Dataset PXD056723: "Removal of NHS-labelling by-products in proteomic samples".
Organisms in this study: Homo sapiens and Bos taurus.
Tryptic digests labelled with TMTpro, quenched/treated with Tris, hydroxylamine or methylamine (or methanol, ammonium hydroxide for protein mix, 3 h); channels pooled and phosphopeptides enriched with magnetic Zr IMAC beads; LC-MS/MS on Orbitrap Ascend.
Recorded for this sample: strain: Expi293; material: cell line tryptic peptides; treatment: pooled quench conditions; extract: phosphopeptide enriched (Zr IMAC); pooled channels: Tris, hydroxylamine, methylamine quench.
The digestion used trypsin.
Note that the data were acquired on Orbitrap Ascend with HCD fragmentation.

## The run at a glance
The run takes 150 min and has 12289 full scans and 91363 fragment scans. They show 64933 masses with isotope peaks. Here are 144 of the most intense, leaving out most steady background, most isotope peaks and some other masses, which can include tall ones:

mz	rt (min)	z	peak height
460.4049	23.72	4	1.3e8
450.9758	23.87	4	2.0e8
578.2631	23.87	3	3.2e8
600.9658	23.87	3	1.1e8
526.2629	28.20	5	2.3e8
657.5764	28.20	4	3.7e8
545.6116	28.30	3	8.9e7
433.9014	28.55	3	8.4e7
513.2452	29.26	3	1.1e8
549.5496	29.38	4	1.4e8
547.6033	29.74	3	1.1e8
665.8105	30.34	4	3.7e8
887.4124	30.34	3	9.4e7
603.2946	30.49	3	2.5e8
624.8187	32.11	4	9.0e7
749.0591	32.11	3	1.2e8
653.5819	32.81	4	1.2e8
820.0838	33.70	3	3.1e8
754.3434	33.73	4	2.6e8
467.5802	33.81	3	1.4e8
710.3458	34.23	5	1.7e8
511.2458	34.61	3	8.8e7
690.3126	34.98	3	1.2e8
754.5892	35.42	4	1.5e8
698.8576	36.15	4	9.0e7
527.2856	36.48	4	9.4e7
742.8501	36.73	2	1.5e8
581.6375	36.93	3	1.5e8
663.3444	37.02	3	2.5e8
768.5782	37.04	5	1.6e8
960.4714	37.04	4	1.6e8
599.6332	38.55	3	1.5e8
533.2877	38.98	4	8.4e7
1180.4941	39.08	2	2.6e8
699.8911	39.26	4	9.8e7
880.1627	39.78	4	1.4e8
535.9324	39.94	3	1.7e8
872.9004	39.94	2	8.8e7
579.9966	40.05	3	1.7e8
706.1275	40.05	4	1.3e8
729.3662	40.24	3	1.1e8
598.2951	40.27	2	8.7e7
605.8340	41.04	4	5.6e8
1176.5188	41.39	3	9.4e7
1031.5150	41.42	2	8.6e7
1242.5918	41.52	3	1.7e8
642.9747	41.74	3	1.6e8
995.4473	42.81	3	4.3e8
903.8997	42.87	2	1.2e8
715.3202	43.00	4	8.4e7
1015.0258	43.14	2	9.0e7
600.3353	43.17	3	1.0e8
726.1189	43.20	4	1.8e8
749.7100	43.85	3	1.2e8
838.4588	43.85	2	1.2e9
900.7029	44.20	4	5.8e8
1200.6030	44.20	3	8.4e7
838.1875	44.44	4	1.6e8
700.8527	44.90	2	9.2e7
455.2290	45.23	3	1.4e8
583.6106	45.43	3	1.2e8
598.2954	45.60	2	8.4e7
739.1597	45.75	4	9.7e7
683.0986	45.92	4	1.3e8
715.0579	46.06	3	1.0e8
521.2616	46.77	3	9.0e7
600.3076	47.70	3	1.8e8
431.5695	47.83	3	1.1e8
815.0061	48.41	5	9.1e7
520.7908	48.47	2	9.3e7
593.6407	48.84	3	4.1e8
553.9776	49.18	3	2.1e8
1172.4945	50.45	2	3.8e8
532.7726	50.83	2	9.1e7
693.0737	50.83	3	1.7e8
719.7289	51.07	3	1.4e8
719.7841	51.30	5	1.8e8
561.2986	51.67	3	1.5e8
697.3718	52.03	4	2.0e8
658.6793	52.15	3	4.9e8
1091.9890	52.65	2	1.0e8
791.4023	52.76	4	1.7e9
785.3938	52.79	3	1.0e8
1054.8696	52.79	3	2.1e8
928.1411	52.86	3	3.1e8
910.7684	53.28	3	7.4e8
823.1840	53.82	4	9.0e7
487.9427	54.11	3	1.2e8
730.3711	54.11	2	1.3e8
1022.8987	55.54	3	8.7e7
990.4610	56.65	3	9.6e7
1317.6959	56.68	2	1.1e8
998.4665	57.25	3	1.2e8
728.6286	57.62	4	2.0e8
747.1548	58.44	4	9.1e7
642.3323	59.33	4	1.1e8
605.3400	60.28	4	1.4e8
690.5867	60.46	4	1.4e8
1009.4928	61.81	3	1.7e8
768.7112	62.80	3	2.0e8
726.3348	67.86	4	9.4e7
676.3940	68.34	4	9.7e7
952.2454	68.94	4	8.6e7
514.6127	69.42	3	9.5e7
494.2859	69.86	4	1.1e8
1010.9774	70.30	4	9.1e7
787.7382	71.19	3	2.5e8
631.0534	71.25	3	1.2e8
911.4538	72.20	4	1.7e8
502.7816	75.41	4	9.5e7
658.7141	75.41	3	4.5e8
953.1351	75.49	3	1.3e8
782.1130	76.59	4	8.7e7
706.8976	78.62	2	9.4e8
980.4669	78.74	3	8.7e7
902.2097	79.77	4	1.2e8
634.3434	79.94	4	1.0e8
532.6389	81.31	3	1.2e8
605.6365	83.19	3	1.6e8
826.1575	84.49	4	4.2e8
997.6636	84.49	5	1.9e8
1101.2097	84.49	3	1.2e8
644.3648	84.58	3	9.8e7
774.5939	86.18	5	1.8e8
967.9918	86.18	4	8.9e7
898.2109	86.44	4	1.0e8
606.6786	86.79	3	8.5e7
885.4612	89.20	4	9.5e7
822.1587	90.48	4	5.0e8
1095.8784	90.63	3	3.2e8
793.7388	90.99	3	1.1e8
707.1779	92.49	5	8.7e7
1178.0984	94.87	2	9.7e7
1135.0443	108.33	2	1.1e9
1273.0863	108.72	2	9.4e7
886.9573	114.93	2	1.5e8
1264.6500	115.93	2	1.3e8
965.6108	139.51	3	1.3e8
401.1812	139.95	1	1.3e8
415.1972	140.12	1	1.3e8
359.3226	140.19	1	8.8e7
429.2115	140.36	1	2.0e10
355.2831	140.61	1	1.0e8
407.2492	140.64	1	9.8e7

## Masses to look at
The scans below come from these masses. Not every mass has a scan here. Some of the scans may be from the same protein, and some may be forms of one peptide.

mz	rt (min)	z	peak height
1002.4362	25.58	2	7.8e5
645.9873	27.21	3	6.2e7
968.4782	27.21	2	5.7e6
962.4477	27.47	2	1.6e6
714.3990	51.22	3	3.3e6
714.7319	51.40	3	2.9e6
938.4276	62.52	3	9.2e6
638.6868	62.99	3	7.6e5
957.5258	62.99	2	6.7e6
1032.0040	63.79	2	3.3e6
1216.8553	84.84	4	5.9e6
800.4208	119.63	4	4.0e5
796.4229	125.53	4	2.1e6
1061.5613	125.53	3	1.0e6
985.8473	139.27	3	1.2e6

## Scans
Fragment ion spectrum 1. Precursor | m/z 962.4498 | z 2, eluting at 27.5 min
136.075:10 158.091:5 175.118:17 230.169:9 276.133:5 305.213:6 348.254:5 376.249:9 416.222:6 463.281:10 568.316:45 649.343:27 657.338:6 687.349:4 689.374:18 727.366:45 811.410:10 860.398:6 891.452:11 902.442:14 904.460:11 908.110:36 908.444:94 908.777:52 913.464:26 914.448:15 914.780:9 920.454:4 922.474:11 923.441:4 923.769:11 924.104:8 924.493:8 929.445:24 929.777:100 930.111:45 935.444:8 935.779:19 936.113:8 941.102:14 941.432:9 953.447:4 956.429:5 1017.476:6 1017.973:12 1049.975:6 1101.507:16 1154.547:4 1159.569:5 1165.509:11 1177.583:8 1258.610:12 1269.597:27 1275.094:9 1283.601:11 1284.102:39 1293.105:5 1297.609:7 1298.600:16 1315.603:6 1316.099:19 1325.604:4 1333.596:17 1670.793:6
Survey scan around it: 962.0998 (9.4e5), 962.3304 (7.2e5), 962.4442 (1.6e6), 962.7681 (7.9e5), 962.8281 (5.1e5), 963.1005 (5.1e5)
What each peak is: y1 (175.118); y5 (568.316); y9 (924.493); b3 (649.343); y1-NH3 (158.091); y12-H3PO4 (1177.583); b6-H3PO4 (902.442); b10-H3PO4 (1258.610); prec-H3PO4++ (913.464); prec-H2O++ (953.447); cleaved tag (305.213)
Interpretation: (+304.21)-TQDPSS(+79.97)PGTTPPQAR
Certainty: weak
Other possibilities: (+304.21)-TQDPS(+79.97)SPGTTPPQAR [very weak]; (+304.21)-TQDPSSPGTT(+79.97)PPQAR [very weak]
The peaks do not settle the modification site.
Source protein: Chromatin assembly factor 1 subunit B (CHAF1B, Q13112)

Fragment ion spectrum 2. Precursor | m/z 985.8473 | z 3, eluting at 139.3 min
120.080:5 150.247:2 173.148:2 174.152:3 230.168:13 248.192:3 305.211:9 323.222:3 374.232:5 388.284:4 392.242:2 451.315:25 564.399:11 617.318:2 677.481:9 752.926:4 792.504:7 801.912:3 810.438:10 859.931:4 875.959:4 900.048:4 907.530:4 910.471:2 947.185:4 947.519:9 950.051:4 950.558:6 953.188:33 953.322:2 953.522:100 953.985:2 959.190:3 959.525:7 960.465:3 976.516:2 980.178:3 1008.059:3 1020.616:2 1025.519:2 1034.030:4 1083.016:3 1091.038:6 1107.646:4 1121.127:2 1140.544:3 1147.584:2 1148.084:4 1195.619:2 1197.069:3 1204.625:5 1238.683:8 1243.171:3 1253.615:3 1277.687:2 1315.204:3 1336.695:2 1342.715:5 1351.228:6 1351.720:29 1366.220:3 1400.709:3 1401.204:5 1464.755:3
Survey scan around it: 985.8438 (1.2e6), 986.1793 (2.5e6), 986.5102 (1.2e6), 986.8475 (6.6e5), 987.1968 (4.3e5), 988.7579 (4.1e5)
What each peak is: y1 (451.315); y2 (564.399); y3 (677.481); y4 (792.504); y5 (907.530); y6 (1020.616); y7 (1107.646); y8 (1238.683); y11++ (950.051); y14++ (1121.127); b8++ (801.912); y9-NH3 (1336.695); b3-H3PO4 (617.318); b8-H3PO4++ (752.926); b9-H3PO4++ (810.438); b10-H3PO4++ (875.959); b14-H3PO4++ (1091.038); b15-H3PO4++ (1147.584); prec-H3PO4+++ (953.188); prec-NH3+++ (980.178); cleaved tag (305.211); y11++ isotope (950.558); prec-H3PO4+++ isotope (953.522); b15-H3PO4++ isotope (1148.084)
Interpretation: (+304.21)-S(+79.97)NENLDK(+304.21)IDMSLDDIIK(+304.21)
Certainty: very strong
Source protein: UAP56-interacting factor (FYTTD1, Q96QD9)

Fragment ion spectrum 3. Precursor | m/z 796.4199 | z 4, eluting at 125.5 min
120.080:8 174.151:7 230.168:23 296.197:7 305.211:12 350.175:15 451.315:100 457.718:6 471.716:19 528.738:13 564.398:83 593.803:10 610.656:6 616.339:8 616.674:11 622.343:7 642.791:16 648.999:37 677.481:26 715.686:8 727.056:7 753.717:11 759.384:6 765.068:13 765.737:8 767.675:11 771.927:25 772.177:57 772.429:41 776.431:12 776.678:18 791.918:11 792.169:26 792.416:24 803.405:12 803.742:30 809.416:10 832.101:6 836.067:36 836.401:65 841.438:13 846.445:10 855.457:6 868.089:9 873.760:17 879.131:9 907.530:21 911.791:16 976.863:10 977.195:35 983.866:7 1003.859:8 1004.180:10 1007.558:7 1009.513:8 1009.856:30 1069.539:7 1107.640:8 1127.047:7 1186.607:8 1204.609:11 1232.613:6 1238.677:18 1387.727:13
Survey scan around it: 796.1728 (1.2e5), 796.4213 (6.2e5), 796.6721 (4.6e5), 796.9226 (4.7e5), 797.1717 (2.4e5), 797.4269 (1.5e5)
Compared with scan 2, the neutral mass is about 227.13 Da heavier. Recurring here: scan 2's y1, y2, y3, y5, y7 and y8.
What each peak is: y1 (451.315); y2 (564.398); y3 (677.481); y5 (907.530); y7 (1107.640); y8 (1238.677); y12++ (1007.558); b3++ (350.175); b5++ (471.716); b6++ (528.738); b8++ (642.791); b10+++ (610.656); b11+++ (648.999); b14+++ (759.384); b16+++ (836.067); b17+++ (873.760); b8-H3PO4 (1186.607); b8-H3PO4++ (593.803); b16-H3PO4++ (1204.609); prec-H3PO4++++ (771.927); prec-H2O++++ (791.918); prec-NH3++++ (792.169); cleaved tag (305.211); prec-H3PO4++++ isotope (772.177); prec-H3PO4++++ 2nd isotope (772.429); prec-NH3++++ isotope (792.416); b16+++ isotope (836.401)
Interpretation: (+304.21)-ARS(+79.97)NENLDK(+304.21)IDMSLDDIIK(+304.21)
Certainty: very strong
Source protein: UAP56-interacting factor (FYTTD1, Q96QD9)

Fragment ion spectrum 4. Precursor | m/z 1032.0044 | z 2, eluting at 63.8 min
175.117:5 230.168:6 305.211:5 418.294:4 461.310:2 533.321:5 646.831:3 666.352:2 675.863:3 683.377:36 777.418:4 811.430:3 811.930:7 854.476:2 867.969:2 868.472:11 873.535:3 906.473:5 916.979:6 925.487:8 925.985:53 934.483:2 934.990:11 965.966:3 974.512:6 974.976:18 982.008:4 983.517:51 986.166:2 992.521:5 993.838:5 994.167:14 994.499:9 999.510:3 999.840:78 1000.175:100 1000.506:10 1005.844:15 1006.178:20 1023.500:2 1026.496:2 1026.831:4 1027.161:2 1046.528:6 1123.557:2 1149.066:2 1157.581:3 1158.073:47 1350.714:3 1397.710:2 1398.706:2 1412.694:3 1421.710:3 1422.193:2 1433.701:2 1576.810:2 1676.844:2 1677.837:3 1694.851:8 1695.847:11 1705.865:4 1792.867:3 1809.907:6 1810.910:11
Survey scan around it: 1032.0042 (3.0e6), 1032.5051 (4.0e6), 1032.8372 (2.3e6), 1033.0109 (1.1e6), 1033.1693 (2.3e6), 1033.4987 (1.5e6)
What each peak is: b1 (418.294); b2 (533.321); b11++ (916.979); b10-H3PO4++ (811.430); b11-H3PO4++ (867.969); b12-H3PO4++ (925.487); b12-NH3++ (965.966); prec-NH3++ (1023.500)
Interpretation: (+304.21)-LDENK(+304.21)GGTES(+79.97)LDP
Certainty: weak
Other possibilities: (+304.21)-LDENK(+304.21)GGT(+79.97)ESLDP [very weak]
The peaks do not settle the modification site.
Source protein: Chromatin assembly factor 1 subunit B (CHAF1B, Q13112)

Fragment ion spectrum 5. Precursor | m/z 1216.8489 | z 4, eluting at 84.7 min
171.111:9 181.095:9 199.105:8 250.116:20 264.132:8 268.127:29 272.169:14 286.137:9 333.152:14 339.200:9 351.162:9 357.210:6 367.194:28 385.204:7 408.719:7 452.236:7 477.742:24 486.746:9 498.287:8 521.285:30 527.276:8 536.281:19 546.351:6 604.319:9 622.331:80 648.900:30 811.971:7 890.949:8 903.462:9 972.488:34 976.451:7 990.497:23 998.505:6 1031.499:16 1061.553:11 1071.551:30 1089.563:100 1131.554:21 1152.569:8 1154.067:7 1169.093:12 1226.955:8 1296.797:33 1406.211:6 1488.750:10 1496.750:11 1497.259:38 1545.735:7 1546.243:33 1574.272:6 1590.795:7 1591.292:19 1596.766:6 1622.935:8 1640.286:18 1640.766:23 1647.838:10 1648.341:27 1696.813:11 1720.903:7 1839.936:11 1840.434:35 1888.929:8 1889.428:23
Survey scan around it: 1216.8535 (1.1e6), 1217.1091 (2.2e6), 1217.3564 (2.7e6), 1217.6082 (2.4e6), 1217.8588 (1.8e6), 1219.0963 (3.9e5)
What each peak is: y2 (272.169); y8 (1296.797); y8++ (648.900); y25++ (1545.735); b2 (521.285); b3 (622.331); b6 (903.462); b7 (990.497); b8 (1089.563); y25-H3PO4++ (1496.750); y27-H3PO4++ (1590.795); b3-H2O (604.319); b7-H2O (972.488); b8-H2O (1071.551); internal TP-CO (171.111); internal TP-H2O (181.095); internal TP (199.105); internal PTS-H2O (268.127); internal PTS (286.137); internal SVPT (385.204); internal PTSVI (498.287); y25-H3PO4++ isotope (1497.259); y27-H3PO4++ isotope (1591.292)
Interpretation: (+304.21)-TDTPPSSVPTSVISTPSTEEIQSETPGDAQGS(+79.97)PPELK(+304.21)RPR
Certainty: very weak
Other possibilities: (+304.21)-TDTPPSSVPTSVISTPSTEEIQSET(+79.97)PGDAQGSPPELK(+304.21)RPR [very weak]; (+304.21)-TDTPPSSVPTSVISTPS(+79.97)TEEIQSETPGDAQGSPPELK(+304.21)RPR [very weak]; (+304.21)-TDTPPSSVPTSVISTPSTEEIQS(+79.97)ETPGDAQGSPPELK(+304.21)RPR [very weak]
The peaks do not settle the modification site.
Source protein: Chromatin assembly factor 1 subunit B (CHAF1B, Q13112), if the peptide is right

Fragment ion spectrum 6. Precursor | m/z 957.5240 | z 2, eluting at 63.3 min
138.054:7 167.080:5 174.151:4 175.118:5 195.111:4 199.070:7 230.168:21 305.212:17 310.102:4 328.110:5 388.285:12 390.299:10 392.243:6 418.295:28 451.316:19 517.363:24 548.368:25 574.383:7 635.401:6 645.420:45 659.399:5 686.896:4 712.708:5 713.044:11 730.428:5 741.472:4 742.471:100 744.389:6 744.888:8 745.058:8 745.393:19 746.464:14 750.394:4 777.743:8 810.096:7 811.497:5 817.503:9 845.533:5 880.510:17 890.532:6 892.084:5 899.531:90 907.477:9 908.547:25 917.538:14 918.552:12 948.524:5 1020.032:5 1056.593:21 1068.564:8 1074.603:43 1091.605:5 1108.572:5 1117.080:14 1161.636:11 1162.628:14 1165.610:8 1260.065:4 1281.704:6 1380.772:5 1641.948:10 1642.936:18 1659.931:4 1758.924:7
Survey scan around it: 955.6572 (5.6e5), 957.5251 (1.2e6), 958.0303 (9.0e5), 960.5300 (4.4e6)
What each peak is: y1 (451.316); y2 (548.368); y4 (742.471); b1 (418.295); b2 (517.363); b3 (574.383); b4 (645.420); b5 (746.464); b6 (817.503); b7 (918.552); y5-H3PO4 (811.497); b9-H3PO4 (1074.603); a1 (390.299); prec-H2O++ (948.524); internal PP (195.111); cleaved tag (305.212)
Interpretation: (+304.21)-LVGATATSS(+79.97)PPPK(+304.21)
Certainty: strong
Source protein: UAP56-interacting factor (FYTTD1, Q96QD9)

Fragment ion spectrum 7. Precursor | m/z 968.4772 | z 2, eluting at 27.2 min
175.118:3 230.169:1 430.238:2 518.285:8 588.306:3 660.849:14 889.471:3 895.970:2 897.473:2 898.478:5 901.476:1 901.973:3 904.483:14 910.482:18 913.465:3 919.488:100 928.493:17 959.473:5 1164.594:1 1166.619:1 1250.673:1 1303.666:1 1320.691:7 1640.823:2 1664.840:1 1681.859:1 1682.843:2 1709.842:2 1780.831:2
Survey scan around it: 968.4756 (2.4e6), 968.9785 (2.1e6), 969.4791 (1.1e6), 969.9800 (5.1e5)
What each peak is: y1 (175.118); y4 (430.238); y6 (588.306); y9 (913.465); y11 (1166.619); y13 (1320.691); y13++ (660.849); y13-NH3 (1303.666); b3-H3PO4 (518.285); b10-H3PO4 (1250.673); prec-H3PO4++ (919.488); prec-H2O++ (959.473)
Interpretation: (+304.21)-GSS(+79.97)PGPRPVEGTPASR
Certainty: strong
Source protein: Chromatin assembly factor 1 subunit B (CHAF1B, Q13112)

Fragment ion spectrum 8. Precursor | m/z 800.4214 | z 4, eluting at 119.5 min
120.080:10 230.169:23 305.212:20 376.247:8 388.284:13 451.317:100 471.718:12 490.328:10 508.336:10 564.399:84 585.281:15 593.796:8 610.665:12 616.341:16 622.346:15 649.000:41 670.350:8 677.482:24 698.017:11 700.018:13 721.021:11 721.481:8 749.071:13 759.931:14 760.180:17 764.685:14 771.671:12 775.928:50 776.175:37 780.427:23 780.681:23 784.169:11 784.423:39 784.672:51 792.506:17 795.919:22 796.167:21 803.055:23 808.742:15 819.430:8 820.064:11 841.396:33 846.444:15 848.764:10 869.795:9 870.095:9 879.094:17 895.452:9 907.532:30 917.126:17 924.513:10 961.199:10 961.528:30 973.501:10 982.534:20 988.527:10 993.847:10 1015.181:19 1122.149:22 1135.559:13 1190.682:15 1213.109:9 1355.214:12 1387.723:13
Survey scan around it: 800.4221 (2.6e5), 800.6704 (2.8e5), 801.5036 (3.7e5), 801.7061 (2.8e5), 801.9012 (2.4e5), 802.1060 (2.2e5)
Relative to scan 3, the neutral mass is about 16.01 Da heavier. The peaks in common include that scan's b5++, b10+++, b11+++, y1, y2, y3 and y5. Shifted by that mass, divided by the ion's charge: that scan's b16+++ to 841.396, b17+++ to 879.094.
What each peak is: y1 (451.317); y2 (564.399); y3 (677.482); y4 (792.506); y5 (907.532); b1 (376.247); b5++ (471.718); b7++ (585.281); b10+++ (610.665); b11+++ (649.000); b12+++ (698.017); b15+++ (803.055); b16+++ (841.396); b17+++ (879.094); y8-CH4SO (1190.682); prec-H3PO4++++ (775.928); prec-CH4SO++++ (784.423); prec-H2O++++ (795.919); prec-NH3++++ (796.167); cleaved tag (305.212); prec-H3PO4++++ isotope (776.175); prec-CH4SO++++ isotope (784.672)
Interpretation: (+304.21)-ARS(+79.97)NENLDK(+304.21)IDM(+15.99)SLDDIIK(+304.21)
Certainty: very strong
Source protein: UAP56-interacting factor (FYTTD1, Q96QD9)

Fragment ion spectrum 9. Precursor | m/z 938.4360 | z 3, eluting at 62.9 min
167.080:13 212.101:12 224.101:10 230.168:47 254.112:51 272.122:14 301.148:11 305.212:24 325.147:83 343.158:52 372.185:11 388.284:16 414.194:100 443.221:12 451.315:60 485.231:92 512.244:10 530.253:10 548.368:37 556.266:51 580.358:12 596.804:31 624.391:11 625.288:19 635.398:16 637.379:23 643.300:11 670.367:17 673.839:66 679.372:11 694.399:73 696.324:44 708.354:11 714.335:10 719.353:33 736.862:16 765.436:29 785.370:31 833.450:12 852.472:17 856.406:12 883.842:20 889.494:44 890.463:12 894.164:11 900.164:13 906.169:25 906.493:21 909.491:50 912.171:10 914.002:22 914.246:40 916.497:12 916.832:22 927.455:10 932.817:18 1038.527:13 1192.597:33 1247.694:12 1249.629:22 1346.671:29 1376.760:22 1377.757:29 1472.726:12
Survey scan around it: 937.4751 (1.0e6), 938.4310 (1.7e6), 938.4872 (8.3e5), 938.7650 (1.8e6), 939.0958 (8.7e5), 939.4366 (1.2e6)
What each peak is: y1 (451.315); y2 (580.358); y3 (637.379); y4 (694.399); y5 (765.436); y6 (852.472); y7 (909.491); y8 (1038.527); y10 (1192.597); y10++ (596.804); y11 (1249.629); y12 (1346.671); y12++ (673.839); b3 (272.122); b4 (343.158); b5 (414.194); b6 (485.231); b7 (556.266); b8 (643.300); b9 (714.335); b10 (785.370); b11 (856.406); b12 (927.455); y13-H3PO4++ (708.354); y14-H3PO4 (1472.726); y14-H3PO4++ (736.862); b2-H2O (167.080); b3-H2O (254.112); b4-H2O (325.147); b8-H2O (625.288); b9-H2O (696.324); internal GPG (212.101); internal ASAA (301.148); cleaved tag (305.212)
Interpretation: (+42.01)-AASAAAASAAAASAASGS(+79.97)PGPGEGSAGGEK(+304.21)
Certainty: strong
Source protein: Transcription intermediary factor 1-beta (TRIM28, Q13263)

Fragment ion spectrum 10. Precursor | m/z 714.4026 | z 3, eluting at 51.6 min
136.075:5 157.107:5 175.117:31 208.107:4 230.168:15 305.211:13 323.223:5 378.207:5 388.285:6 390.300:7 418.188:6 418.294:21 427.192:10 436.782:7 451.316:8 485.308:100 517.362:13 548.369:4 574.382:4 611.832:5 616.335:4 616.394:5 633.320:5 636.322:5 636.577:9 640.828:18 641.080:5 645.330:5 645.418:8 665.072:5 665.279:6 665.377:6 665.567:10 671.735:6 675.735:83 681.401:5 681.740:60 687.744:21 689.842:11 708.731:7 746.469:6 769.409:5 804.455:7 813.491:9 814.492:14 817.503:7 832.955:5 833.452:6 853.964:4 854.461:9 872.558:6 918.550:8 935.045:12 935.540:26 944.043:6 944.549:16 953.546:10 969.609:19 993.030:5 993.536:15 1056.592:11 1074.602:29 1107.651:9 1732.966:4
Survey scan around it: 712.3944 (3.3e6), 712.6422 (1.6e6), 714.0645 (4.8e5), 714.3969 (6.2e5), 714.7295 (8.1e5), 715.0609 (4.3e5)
Compared with scan 6, this peptide measures about 227.15 Da heavier. Shared peaks include that scan's b1, b2, b3, b4, b5, b6 and b7. Moved by the same mass: scan 6's y4 to 969.609 (y6 here).
What each peak is: y1 (175.117); y5 (872.558); y5++ (436.782); y6 (969.609); y6++ (485.308); b1 (418.294); b2 (517.362); b3 (574.382); b4 (645.418); b5 (746.469); b6 (817.503); b7 (918.550); y1-H2O (157.107); b9-H3PO4 (1074.602); b14-H3PO4++ (935.045); a1 (390.300); prec-H3PO4+++ (681.740); cleaved tag (305.211)
Interpretation: (+304.21)-LVGATATSS(+79.97)PPPK(+304.21)AR
Certainty: strong
Other possibilities: (+304.21)-LVGATATS(+79.97)SPPPK(+304.21)AR [very weak]
The peaks do not settle the modification site.
Source protein: UAP56-interacting factor (FYTTD1, Q96QD9)

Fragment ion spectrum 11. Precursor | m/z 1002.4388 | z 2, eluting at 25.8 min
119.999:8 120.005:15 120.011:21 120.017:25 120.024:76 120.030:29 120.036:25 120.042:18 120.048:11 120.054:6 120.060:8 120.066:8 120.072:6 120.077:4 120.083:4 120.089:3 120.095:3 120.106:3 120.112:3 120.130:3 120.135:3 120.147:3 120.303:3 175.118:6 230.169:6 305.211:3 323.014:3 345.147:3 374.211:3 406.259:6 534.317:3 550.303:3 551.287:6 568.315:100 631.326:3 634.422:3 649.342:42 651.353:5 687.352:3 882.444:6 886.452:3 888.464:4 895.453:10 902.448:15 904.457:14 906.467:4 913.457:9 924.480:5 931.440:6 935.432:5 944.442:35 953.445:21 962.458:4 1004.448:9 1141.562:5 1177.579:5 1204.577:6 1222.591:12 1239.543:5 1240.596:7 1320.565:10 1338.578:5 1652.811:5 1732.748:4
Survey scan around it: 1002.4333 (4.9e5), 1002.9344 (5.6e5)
What each peak is: y1 (175.118); y3 (374.211); y5 (568.315); y9 (1004.448); b1 (406.259); b2 (534.317); b3 (649.342); y5-NH3 (551.287); y6-H3PO4 (651.353); y9-H3PO4 (906.467); b3-H2O (631.326); b6-H3PO4 (902.448); b10-H3PO4 (1338.578); prec-H3PO4++ (953.445); cleaved tag (305.211)
Interpretation: (+304.21)-TQDPSS(+79.97)PGTT(+79.97)PPQAR
Certainty: moderate
Other possibilities: (+304.21)-TQDPS(+79.97)SPGTT(+79.97)PPQAR [very weak]
The peaks do not settle the modification site.
Source protein: Chromatin assembly factor 1 subunit B (CHAF1B, Q13112)

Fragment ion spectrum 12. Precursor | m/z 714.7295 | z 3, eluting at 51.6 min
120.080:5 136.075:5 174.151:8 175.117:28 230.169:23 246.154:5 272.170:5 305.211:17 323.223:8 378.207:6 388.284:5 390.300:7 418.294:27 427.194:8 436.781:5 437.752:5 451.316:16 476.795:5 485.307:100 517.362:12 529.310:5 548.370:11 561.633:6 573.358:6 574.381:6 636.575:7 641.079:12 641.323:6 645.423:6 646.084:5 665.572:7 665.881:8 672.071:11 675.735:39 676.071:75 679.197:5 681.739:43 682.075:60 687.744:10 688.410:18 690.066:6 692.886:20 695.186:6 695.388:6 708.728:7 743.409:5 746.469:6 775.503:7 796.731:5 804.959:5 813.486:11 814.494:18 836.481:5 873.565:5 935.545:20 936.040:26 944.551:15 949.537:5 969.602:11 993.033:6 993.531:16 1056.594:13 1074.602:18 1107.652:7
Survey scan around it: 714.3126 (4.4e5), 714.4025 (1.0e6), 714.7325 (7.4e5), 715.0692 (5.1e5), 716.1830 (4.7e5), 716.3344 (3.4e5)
What each peak is: y1 (175.117); y2 (246.154); y4 (775.503); y5++ (436.781); y6 (969.602); y6++ (485.307); b1 (418.294); b2 (517.362); b3 (574.381); b4 (645.423); b5 (746.469); y6-NH3++ (476.795); b9-H3PO4 (1074.602); a1 (390.300); prec-H3PO4+++ (681.739); prec-NH3+++ (708.728); cleaved tag (305.211); prec-H3PO4+++ isotope (682.075)
Interpretation: (+304.21)-LVGATATSS(+79.97)PPPK(+304.21)AR at M+1
Certainty: moderate
Other possibilities: (+304.21)-LVGATATS(+79.97)SPPPK(+304.21)AR at M+1 [very weak]; (+304.21)-LVGATAT(+79.97)SSPPPK(+304.21)AR at M+1 [very weak]
The peaks do not settle the modification site.
Source protein: UAP56-interacting factor (FYTTD1, Q96QD9)

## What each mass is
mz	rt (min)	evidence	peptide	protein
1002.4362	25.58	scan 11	(+304.21)-TQDPSS(+79.97)PGTT(+79.97)PPQAR (site uncertain)	CHAF1B
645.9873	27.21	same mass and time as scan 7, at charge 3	(+304.21)-GSS(+79.97)PGPRPVEGTPASR	CHAF1B
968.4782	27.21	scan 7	(+304.21)-GSS(+79.97)PGPRPVEGTPASR	CHAF1B
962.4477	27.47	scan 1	(+304.21)-TQDPSS(+79.97)PGTTPPQAR (site uncertain)	CHAF1B
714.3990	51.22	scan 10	(+304.21)-LVGATATSS(+79.97)PPPK(+304.21)AR (site uncertain)	FYTTD1
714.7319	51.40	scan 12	(+304.21)-LVGATATSS(+79.97)PPPK(+304.21)AR at M+1 (site uncertain)	FYTTD1
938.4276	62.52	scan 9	(+42.01)-AASAAAASAAAASAASGS(+79.97)PGPGEGSAGGEK(+304.21)	TRIM28
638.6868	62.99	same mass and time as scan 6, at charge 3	(+304.21)-LVGATATSS(+79.97)PPPK(+304.21)	FYTTD1
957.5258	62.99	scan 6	(+304.21)-LVGATATSS(+79.97)PPPK(+304.21)	FYTTD1
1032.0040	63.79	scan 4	(+304.21)-LDENK(+304.21)GGTES(+79.97)LDP (site uncertain)	CHAF1B
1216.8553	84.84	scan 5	(+304.21)-TDTPPSSVPTSVISTPSTEEIQSETPGDAQGS(+79.97)PPELK(+304.21)RPR (only a guess)	CHAF1B, if the peptide is right
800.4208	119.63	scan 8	(+304.21)-ARS(+79.97)NENLDK(+304.21)IDM(+15.99)SLDDIIK(+304.21)	FYTTD1
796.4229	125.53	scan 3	(+304.21)-ARS(+79.97)NENLDK(+304.21)IDMSLDDIIK(+304.21)	FYTTD1
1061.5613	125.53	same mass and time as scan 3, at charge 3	(+304.21)-ARS(+79.97)NENLDK(+304.21)IDMSLDDIIK(+304.21)	FYTTD1
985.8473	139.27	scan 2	(+304.21)-S(+79.97)NENLDK(+304.21)IDMSLDDIIK(+304.21)	FYTTD1

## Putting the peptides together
- Scans 1, 4, 7 and 11: 3 peptides of Chromatin assembly factor 1 subunit B (CHAF1B, Q13112). These scans cover residues 408-438 and 547-559 of its 559 residues. Scan 5 may belong here too.
- Scans 2, 3, 6, 8, 10 and 12: 4 peptides of UAP56-interacting factor (FYTTD1, Q96QD9). These scans cover residues 8-39 of its 318 residues.